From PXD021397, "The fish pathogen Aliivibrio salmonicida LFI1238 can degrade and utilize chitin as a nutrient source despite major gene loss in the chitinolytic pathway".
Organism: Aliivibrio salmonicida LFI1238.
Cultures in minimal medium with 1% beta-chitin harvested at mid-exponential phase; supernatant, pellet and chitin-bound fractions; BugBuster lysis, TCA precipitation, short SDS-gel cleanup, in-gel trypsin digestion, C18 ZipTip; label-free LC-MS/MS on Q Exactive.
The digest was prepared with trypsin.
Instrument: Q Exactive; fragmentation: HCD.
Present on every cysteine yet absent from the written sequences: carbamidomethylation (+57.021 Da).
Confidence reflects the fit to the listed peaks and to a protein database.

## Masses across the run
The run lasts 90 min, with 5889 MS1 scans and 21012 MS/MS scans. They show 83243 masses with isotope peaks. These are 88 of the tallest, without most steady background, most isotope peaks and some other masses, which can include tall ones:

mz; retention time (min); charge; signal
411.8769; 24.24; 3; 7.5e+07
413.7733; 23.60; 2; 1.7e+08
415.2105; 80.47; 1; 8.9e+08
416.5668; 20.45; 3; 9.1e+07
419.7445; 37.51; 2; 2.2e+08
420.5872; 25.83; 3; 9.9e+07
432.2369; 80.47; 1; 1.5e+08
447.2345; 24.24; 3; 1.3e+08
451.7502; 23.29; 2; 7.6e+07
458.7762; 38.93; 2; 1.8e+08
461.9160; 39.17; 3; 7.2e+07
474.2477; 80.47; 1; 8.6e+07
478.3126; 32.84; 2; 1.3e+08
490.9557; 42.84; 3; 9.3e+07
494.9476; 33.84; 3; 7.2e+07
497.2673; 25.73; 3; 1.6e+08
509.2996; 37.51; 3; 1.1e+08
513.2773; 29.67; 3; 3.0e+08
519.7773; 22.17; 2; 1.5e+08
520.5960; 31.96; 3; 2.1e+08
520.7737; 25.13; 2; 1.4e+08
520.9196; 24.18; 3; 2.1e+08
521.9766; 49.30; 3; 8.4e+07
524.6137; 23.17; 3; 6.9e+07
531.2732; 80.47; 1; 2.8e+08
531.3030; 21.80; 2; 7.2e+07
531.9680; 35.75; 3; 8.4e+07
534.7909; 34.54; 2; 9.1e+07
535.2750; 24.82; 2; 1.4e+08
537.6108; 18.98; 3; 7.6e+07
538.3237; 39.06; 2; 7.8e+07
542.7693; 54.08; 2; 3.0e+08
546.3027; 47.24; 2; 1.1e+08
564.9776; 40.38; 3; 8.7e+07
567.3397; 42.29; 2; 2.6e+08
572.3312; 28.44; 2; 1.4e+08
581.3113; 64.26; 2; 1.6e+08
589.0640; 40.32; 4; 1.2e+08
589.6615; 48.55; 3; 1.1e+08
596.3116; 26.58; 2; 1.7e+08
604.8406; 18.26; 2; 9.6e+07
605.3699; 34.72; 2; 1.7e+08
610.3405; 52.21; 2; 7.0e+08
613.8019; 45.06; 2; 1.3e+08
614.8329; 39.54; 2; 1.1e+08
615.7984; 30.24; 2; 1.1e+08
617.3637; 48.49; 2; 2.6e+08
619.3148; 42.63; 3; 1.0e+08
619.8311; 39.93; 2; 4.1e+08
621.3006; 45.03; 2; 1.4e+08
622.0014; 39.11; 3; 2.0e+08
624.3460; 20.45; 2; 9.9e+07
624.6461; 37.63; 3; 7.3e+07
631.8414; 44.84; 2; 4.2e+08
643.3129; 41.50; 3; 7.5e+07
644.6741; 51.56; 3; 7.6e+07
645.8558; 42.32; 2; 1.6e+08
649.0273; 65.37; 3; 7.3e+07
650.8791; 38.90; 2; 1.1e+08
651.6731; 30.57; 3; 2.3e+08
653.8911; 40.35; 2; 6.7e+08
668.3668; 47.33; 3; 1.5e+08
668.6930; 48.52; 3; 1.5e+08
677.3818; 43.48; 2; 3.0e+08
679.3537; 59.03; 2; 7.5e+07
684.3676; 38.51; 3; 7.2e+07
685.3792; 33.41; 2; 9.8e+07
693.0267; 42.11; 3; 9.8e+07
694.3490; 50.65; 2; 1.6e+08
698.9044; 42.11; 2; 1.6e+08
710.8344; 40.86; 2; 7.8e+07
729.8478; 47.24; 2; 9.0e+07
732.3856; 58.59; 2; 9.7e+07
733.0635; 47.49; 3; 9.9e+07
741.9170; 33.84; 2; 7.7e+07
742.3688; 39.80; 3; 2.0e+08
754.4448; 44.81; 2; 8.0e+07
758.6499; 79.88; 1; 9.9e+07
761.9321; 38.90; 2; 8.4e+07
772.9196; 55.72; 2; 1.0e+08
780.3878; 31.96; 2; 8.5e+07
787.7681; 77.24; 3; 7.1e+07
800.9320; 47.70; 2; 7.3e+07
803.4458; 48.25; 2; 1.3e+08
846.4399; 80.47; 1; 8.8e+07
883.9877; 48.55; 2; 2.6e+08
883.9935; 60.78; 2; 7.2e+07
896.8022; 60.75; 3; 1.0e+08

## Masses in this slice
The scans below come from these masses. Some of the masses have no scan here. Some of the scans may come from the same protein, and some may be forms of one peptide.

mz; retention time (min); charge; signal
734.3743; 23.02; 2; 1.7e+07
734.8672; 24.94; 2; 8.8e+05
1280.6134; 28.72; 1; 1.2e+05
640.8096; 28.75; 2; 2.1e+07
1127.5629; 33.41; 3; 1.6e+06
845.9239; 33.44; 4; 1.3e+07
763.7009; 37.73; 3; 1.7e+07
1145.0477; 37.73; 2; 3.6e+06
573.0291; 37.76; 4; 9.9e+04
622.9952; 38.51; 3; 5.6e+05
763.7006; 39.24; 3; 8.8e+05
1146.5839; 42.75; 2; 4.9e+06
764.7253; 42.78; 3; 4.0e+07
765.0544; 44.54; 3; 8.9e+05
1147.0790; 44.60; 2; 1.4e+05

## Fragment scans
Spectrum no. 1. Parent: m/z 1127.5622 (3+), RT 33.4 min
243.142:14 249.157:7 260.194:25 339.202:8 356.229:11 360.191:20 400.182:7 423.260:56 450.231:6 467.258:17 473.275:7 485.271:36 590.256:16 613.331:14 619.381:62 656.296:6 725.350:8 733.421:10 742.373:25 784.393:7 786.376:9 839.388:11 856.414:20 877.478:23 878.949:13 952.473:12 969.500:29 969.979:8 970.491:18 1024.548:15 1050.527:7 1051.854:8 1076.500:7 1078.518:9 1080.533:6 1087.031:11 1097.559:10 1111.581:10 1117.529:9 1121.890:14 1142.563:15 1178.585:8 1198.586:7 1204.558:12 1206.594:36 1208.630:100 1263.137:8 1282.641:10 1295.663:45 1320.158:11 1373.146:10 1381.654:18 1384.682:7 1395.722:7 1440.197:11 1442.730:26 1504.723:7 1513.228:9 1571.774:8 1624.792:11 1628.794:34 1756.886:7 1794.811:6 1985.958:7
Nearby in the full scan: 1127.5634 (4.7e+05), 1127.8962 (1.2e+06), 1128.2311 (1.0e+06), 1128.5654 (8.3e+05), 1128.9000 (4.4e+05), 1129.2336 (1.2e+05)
Interpretation: INKEQENIGAGQLNDKGEFSPSFGSNPVYLK
Probability: 0.99
Not ruled out: none in contention
Fragment matches:
1208.630	y11
619.381	y5
423.260	y3
1295.663	y12
485.271	b4
1206.594	y23^2
1628.794	y15
969.500	b8
1442.730	y13
742.373	b6
260.194	y2
877.478	y8
856.414	b7
360.191	internal-PVY
1381.654	b26^2
467.258	b4-H2O
590.256	internal-PSFGSN
1142.563	y21^2
1024.548	y9
243.142	b4^2
613.331	b5
1121.890	precursor-NH3^3
878.949	y16^2
952.473	b8-NH3
839.388	b7-NH3
1624.792	b15
1087.031	b20^2
1440.197	y27-NH3^2
1320.158	y25^2
356.229	b3
1097.559	b10
1282.641	b12
1111.581	y10
733.421	y6
1373.146	b26-NH3^2
1078.518	b20-NH3^2
1513.228	y28^2
1571.774	y14
1263.137	y24^2
339.202	b3-NH3
1051.854	y29^3
725.350	b6-NH3
969.979	b18^2
1756.886	y16
1504.723	y28-NH3^2
1395.722	b13
473.275	internal-PVYL
1384.682	y26^2
1985.958	y18
1080.533	b10-NH3

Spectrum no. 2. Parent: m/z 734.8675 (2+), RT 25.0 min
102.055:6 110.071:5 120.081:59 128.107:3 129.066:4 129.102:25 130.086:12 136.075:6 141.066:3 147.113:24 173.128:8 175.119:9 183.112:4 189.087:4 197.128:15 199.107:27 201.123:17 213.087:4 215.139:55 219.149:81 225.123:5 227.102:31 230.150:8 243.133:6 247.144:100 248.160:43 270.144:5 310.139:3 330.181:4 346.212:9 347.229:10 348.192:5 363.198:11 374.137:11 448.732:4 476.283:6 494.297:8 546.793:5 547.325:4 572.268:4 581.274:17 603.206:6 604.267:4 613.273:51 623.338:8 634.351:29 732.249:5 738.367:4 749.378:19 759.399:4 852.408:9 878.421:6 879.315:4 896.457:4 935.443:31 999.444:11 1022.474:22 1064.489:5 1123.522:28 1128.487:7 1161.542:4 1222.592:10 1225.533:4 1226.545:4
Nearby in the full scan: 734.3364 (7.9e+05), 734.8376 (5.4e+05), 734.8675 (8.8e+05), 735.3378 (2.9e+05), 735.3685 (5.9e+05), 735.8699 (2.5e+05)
Interpretation: VFVTSGEN[Deamidated]SALSTR
Probability: 0.99
Not ruled out: none in contention
Fragment matches:
247.144	b2
219.149	a2
120.081	imm(F)
935.443	y9
634.351	y6
1123.522	y11
1022.474	y10
749.378	y7
201.123	internal-VT
363.198	y3
1222.592	y12
175.119	y1
346.212	b3
173.128	internal-VT-CO
878.421	y8
476.283	y4
102.055	imm(E)
348.192	internal-FVT
183.112	internal-VT-H2O
330.181	internal-FVT-H2O
189.087	internal-TS

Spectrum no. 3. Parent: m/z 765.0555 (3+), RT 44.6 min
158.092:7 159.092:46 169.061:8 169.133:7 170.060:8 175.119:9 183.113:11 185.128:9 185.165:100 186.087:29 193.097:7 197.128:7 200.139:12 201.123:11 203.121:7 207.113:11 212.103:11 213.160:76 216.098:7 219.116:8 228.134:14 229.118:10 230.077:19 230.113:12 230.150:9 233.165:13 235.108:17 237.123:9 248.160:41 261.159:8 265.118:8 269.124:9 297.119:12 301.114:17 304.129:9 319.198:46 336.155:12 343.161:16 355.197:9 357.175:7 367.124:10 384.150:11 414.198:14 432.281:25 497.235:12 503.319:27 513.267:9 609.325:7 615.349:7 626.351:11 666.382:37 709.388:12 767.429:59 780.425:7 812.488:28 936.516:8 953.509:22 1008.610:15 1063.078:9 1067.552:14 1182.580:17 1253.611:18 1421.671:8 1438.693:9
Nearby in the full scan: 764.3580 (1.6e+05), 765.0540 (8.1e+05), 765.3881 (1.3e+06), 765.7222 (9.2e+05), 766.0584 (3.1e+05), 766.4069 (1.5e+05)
Interpretation: LVIDNATQGQAN[Deamidated]NWTYALATK
Probability: 0.98
Not ruled out: none in contention
Fragment matches:
185.165	a2
213.160	b2
767.429	y7
319.198	y3
159.092	imm(W)
248.160	y2
666.382	y6
186.087	internal-NA
503.319	y5
432.281	y4
953.509	y8
230.077	internal-DN
1253.611	y11
235.108	internal-YA
301.114	internal-DNA
1182.580	y10
343.161	internal-IDN
1067.552	y9
414.198	internal-IDNA
336.155	internal-TYA
230.113	internal-TQ
709.388	b7-H2O
207.113	internal-YA-CO
626.351	b6
212.103	internal-TQ-H2O
201.123	internal-ID-CO
229.118	internal-ID
237.123	internal-TY-CO
185.128	internal-AL
1438.693	y13
230.150	y2-H2O
1421.671	y13-NH3
265.118	internal-TY
609.325	b6-NH3
158.092	internal-NA-CO

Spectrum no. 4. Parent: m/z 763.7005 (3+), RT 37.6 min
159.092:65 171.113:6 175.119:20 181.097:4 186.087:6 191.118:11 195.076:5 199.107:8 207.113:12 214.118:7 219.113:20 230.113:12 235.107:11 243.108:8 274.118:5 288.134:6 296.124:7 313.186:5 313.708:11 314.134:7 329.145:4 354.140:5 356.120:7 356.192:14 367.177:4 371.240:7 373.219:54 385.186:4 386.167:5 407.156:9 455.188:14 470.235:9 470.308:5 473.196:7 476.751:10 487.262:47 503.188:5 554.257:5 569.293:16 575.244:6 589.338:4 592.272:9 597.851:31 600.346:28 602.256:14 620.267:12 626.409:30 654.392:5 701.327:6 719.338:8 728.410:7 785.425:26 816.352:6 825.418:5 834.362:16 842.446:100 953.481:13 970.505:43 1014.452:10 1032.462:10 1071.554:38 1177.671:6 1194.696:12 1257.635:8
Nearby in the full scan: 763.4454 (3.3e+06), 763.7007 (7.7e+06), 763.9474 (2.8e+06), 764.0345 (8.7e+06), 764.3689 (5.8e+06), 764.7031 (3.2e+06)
Interpretation: FSGDGGVVDPTWTQGGQINPTR
Probability: 0.99
Not ruled out: none in contention
Fragment matches:
842.446	y8
159.092	imm(W)
373.219	y3
487.262	y4
970.505	y9
1071.554	y10
600.346	y5
785.425	y7
175.119	y1
834.362	b9
356.192	y3-NH3
602.256	b7-H2O
953.481	y9-NH3
207.113	a2
620.267	b7
230.113	internal-TQ
235.107	b2
1032.462	b11
1014.452	b11-H2O
476.751	y9-H2O^2
407.156	b4
470.235	y4-NH3
592.272	a7
199.107	internal-PT
243.108	internal-QGG
1257.635	y11
719.338	b8
728.410	y6
314.134	internal-DPT
296.124	internal-DPT-H2O
214.118	internal-GGV
701.327	b8-H2O
288.134	internal-TW
171.113	internal-PT-CO
186.087	internal-QG
816.352	b9-H2O
825.418	y8-NH3
274.118	b3-H2O
503.188	b6-H2O
313.186	internal-GGVV
385.186	internal-PTW
329.145	internal-DGGV
367.177	internal-PTW-H2O
181.097	internal-PT-H2O

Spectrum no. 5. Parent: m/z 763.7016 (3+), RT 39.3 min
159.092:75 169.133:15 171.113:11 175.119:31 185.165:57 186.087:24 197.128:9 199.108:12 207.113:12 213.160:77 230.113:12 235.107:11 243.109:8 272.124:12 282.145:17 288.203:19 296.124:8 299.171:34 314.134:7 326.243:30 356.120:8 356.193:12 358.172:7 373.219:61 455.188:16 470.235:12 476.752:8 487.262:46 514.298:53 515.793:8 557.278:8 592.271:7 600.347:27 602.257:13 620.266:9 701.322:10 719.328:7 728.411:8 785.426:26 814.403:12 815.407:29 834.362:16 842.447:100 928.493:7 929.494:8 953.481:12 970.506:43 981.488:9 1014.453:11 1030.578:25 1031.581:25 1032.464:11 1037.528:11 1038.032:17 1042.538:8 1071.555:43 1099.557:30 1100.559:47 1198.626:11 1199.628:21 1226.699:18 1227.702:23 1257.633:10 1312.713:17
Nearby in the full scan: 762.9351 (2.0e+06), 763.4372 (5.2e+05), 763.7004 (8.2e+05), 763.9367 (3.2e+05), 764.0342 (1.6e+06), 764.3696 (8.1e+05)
The same precursor as scan 4, but 2 min later. The peaks in common include scan 4's y4, y5, y6, y7, y8, y9, y10 and y11.
Interpretation: FSGDGGVVDPTWTQGGQINPTR
Probability: 0.99
Not ruled out: none in contention
Fragment matches:
842.447	y8
159.092	imm(W)
373.219	y3
487.262	y4
1071.555	y10
970.506	y9
299.171	internal-GQI
175.119	y1
600.347	y5
785.426	y7
186.087	internal-QG
834.362	b9
602.257	b7-H2O
356.193	y3-NH3
199.108	internal-PT
207.113	a2
230.113	internal-TQ
470.235	y4-NH3
953.481	y9-NH3
1032.464	b11
1014.453	b11-H2O
235.107	b2
171.113	internal-PT-CO
1257.633	y11
701.322	b8-H2O
620.266	b7
476.752	y9-H2O^2
728.411	y6
296.124	internal-DPT-H2O
243.109	internal-QGG
314.134	internal-DPT
592.271	a7

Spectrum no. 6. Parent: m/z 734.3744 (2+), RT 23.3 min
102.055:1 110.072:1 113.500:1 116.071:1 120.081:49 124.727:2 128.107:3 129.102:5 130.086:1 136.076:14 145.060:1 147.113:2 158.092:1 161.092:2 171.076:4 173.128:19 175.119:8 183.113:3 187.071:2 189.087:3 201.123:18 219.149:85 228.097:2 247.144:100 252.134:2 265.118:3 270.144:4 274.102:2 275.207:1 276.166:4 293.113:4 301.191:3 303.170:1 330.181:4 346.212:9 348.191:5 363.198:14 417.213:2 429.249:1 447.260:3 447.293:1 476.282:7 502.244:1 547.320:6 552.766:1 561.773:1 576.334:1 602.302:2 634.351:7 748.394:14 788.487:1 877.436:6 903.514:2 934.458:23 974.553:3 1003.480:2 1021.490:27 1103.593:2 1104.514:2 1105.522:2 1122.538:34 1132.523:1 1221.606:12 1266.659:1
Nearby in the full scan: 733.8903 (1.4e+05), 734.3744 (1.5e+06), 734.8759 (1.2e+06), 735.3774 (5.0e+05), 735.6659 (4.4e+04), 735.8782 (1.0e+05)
Relative to scan 2, this peptide measures about 0.99 Da lighter. The peaks in common include that scan's b2, b3, y1, y3, y4 and y6. Moved by the same mass: that scan's y7 to 748.394, y8 to 877.436, y9 to 934.458, y10 to 1021.490, y11 to 1122.538.
Interpretation: VFVTSGENSALSTR
Probability: 0.99
Not ruled out: none in contention
Fragment matches:
247.144	b2
219.149	a2
120.081	imm(F)
1122.538	y11
1021.490	y10
934.458	y9
173.128	internal-VT-CO
201.123	internal-VT
748.394	y7
363.198	y3
1221.606	y12
346.212	b3
175.119	y1
634.351	y6
476.282	y4
877.436	y8
547.320	y5
348.191	internal-FVT
330.181	internal-FVT-H2O
276.166	y2
171.076	internal-TS-H2O
183.113	internal-VT-H2O
447.260	b4
189.087	internal-TS
187.071	internal-GE
1003.480	y10-H2O
161.092	internal-TS-CO
274.102	internal-SGE
602.302	y12-H2O^2
561.773	y11^2
145.060	internal-SG
158.092	y1-NH3
102.055	imm(E)
552.766	y11-H2O^2
429.249	b4-H2O
502.244	y10-H2O^2

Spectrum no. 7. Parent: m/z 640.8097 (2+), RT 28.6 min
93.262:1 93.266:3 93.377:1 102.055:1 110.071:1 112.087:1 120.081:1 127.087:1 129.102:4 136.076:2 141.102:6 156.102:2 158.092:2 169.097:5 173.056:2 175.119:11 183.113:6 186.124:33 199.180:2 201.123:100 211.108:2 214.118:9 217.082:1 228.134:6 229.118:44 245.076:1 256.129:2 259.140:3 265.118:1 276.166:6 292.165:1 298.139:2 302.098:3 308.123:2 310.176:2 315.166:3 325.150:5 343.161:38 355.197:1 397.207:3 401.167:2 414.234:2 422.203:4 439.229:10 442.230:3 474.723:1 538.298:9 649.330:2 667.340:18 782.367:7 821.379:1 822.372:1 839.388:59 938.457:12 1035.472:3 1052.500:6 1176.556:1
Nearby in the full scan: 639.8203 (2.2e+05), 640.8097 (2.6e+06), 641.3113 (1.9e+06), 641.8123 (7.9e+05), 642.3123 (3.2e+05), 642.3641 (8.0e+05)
Interpretation: DLNVGDEVYTR
Probability: 0.99
Not ruled out: none in contention
Fragment matches:
201.123	a2
839.388	y7
229.118	b2
343.161	b3
186.124	internal-NV-CO
667.340	y5
938.457	y8
175.119	y1
439.229	y3
538.298	y4
214.118	internal-NV
782.367	y6
1052.500	y9
276.166	y2
228.134	internal-LN
325.150	b3-H2O
422.203	y3-NH3
442.230	b4
1035.472	y9-NH3
302.098	internal-GDE
259.140	y2-NH3
315.166	a3
136.076	imm(Y)
414.234	a4
401.167	internal-VGDE
649.330	y5-H2O
173.056	internal-GD
158.092	y1-NH3
211.108	b2-H2O
217.082	internal-DE-CO
112.087	imm(R-NH3)
102.055	imm(E)
821.379	y7-H2O
245.076	internal-DE
265.118	internal-YT

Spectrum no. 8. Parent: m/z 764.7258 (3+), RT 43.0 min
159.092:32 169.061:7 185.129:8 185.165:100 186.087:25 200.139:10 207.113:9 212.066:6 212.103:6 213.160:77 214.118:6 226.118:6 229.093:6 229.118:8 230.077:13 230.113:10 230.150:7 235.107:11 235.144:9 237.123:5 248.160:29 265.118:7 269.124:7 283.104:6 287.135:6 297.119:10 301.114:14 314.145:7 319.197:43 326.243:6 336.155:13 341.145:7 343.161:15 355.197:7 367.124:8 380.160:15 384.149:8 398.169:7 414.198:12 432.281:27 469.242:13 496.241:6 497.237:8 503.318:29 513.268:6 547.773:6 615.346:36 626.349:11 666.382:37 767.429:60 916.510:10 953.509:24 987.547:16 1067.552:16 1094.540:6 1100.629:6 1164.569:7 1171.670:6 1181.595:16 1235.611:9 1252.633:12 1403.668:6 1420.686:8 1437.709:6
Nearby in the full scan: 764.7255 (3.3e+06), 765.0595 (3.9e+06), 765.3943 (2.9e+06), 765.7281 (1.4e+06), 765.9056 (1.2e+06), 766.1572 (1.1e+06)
Compared with scan 3, this peptide measures about 0.99 Da lighter. Recurring here: that scan's y2, y3, y4, y5, y6, y7, y8 and y9. Shifted by that mass: scan 3's y10 to 1181.595, y11 to 1252.633, y13 to 1437.709.
Interpretation: LVIDNATQGQANNWTYALATK
Probability: 0.99
Not ruled out: none in contention
Fragment matches:
185.165	a2
213.160	b2
767.429	y7
319.197	y3
666.382	y6
159.092	imm(W)
503.318	y5
248.160	y2
432.281	y4
186.087	internal-NA
953.509	y8
1067.552	y9
1181.595	y10
343.161	internal-IDN
301.114	internal-DNA
336.155	internal-TYA
230.077	internal-DN
414.198	internal-IDNA
1252.633	y11
235.107	internal-YA
626.349	b6
230.113	internal-TQ
207.113	internal-YA-CO
1235.611	y11-NH3
1420.686	y13-NH3
185.129	internal-AL
229.118	internal-ID
1164.569	y10-NH3
230.150	y2-H2O
265.118	internal-TY
269.124	internal-NAT-H2O
314.145	internal-QGQ
326.243	b3
1094.540	b11-NH3
1437.709	y13
229.093	internal-NN
212.103	internal-TQ-H2O
287.135	internal-NAT
237.123	internal-TY-CO

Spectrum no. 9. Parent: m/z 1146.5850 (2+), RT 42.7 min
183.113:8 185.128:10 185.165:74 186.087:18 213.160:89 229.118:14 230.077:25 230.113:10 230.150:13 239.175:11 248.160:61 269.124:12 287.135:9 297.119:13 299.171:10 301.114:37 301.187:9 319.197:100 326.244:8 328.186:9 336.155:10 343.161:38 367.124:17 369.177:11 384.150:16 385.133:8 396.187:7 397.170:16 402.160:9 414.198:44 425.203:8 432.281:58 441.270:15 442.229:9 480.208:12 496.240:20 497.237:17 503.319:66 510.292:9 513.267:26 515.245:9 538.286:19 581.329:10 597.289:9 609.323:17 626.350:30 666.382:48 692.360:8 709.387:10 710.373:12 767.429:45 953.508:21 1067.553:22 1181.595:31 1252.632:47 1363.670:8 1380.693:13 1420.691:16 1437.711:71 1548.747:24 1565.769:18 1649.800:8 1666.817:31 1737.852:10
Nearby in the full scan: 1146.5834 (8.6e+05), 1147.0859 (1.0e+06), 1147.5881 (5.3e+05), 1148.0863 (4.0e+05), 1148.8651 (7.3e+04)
The same neutral mass as scan 8, in a different charge state and at about the same time. The peaks in common include scan 8's y5, y6, y7, y8, y9, y10, y11 and y13.
Interpretation: LVIDNATQGQANNWTYALATK
Probability: 0.99
Not ruled out: none in contention
Fragment matches:
319.197	y3
213.160	b2
185.165	a2
1437.711	y13
503.319	y5
248.160	y2
432.281	y4
666.382	y6
1252.632	y11
767.429	y7
414.198	internal-IDNA
343.161	internal-IDN
301.114	internal-DNA
1181.595	y10
1666.817	y15
626.350	b6
230.077	internal-DN
1548.747	y14-NH3
1067.553	y9
953.508	y8
538.286	b5-NH3
1565.769	y14
186.087	internal-NA
609.323	b6-NH3
1420.691	y13-NH3
441.270	b4
229.118	internal-ID
1380.693	y12
230.150	y2-H2O
269.124	internal-NAT-H2O
710.373	b7-NH3
185.128	internal-AL
1737.852	y16
709.387	b7-H2O
230.113	internal-TQ
336.155	internal-TYA
442.229	internal-VIDN
402.160	internal-DNAT
301.187	y3-H2O
287.135	internal-NAT
328.186	internal-VID
1363.670	y12-NH3
326.244	b3
1649.800	y15-NH3

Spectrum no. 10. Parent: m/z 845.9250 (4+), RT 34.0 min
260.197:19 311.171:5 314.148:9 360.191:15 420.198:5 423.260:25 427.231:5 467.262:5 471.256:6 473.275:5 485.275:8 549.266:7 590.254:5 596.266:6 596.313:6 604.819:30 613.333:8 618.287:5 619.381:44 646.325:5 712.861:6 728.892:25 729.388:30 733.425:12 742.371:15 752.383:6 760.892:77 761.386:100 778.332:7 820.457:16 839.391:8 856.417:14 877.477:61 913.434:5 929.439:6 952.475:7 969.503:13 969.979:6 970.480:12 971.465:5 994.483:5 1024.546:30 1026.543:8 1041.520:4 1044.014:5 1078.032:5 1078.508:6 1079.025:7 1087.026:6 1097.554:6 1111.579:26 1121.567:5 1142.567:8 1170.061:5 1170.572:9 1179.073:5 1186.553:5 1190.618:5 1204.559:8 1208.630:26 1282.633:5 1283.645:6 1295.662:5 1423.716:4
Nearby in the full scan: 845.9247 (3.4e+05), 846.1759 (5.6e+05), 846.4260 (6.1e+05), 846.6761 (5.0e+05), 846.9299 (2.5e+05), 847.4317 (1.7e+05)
The same neutral mass as scan 1, at another charge. The peaks in common include scan 1's y5, y6, y8, y9, y10, y11, y12 and y21^2.
Interpretation: INKEQENIGAGQLNDKGEFSPSFGSNPVYLK
Probability: 0.99
Not ruled out: none in contention
Fragment matches:
877.477	y8
619.381	y5
1024.546	y9
604.819	y11^2
1208.630	y11
1111.579	y10
423.260	y3
260.197	y2
820.457	y7
360.191	internal-PVY
742.371	b6
856.417	b7
969.503	b8
733.425	y6
970.480	b18^2 isotope
1170.572	b22-H2O^2 isotope
314.148	internal-GAGQ
1142.567	y21^2
485.275	b4
839.391	b7-NH3
613.333	b5
952.475	b8-NH3
969.979	b18^2
1087.026	b20^2
1097.554	b10
1283.645	b12 isotope
471.256	internal-LNDK
1078.508	b20-NH3^2
712.861	y13-H2O^2
590.254	internal-PSFGSN
473.275	internal-PVYL
1170.061	b22-H2O^2
420.198	b7-NH3^2
1078.032	b20-H2O^2
1282.633	b12
1295.662	y12
467.262	b4-H2O
1190.618	y11-H2O
311.171	internal-NPV
1179.073	b22^2
1041.520	y19-NH3^2

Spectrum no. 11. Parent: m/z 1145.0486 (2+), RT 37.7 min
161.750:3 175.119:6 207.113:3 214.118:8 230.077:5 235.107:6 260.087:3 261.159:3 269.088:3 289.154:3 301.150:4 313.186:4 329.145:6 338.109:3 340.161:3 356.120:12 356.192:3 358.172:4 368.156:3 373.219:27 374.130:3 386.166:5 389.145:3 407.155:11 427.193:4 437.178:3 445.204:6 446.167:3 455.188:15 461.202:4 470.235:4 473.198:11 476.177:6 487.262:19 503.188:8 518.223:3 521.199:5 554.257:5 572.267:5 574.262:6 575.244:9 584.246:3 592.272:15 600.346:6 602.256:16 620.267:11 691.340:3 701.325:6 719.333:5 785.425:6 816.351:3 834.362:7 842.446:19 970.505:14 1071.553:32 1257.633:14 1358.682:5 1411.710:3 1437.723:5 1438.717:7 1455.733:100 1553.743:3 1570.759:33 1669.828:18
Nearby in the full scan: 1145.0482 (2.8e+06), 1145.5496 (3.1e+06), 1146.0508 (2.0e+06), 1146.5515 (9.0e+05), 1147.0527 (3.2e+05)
The same neutral mass as scan 5, at another charge, but 2 min earlier. Recurring here: scan 5's y3, y4, y5, y7, y8, y9, y10 and y11.
Interpretation: FSGDGGVVDPTWTQGGQINPTR
Probability: 0.99
Not ruled out: none in contention
Fragment matches:
1455.733	y13
1570.759	y14
1071.553	y10
373.219	y3
487.262	y4
842.446	y8
1669.828	y15
602.256	b7-H2O
592.272	a7
1257.633	y11
970.505	y9
620.267	b7
407.155	b4
214.118	internal-GGV
503.188	b6-H2O
834.362	b9
1438.717	y13-NH3
175.119	y1
785.425	y7
329.145	internal-DGGV
600.346	y5
701.325	b8-H2O
235.107	b2
1358.682	y12
230.077	internal-GDG
521.199	b6
1437.723	y13-H2O
719.333	b8
313.186	internal-GGVV
470.235	y4-NH3
816.351	b9-H2O
356.192	y3-NH3
1553.743	y14-NH3
260.087	internal-SGD
446.167	b5-H2O
691.340	a8
207.113	a2
389.145	b4-H2O

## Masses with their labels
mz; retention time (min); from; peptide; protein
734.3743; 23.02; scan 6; VFVTSGENSALSTR; gbpA
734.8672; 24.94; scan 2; VFVTSGEN[Deamidated]SALSTR; gbpA
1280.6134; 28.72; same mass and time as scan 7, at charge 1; DLNVGDEVYTR; gbpA
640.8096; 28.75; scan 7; DLNVGDEVYTR; gbpA
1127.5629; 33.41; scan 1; INKEQENIGAGQLNDKGEFSPSFGSNPVYLK; gbpA
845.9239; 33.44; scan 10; INKEQENIGAGQLNDKGEFSPSFGSNPVYLK; gbpA
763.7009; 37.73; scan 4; FSGDGGVVDPTWTQGGQINPTR; gbpA
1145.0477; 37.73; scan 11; FSGDGGVVDPTWTQGGQINPTR; gbpA
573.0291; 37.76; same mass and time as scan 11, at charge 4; FSGDGGVVDPTWTQGGQINPTR; gbpA
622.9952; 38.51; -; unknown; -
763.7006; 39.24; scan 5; FSGDGGVVDPTWTQGGQINPTR; gbpA
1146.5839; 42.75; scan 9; LVIDNATQGQANNWTYALATK; gbpA
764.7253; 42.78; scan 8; LVIDNATQGQANNWTYALATK; gbpA
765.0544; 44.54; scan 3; LVIDNATQGQAN[Deamidated]NWTYALATK; gbpA
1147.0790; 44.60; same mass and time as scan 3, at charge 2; LVIDNATQGQAN[Deamidated]NWTYALATK; gbpA

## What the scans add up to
- Scans 1, 2, 3, 4, 5, 6, 7, 8, 9, 10 and 11: 5 peptides of GlcNAc-binding protein A (gbpA, B6EQB6). These scans cover residues 205-303 of its 491 residues.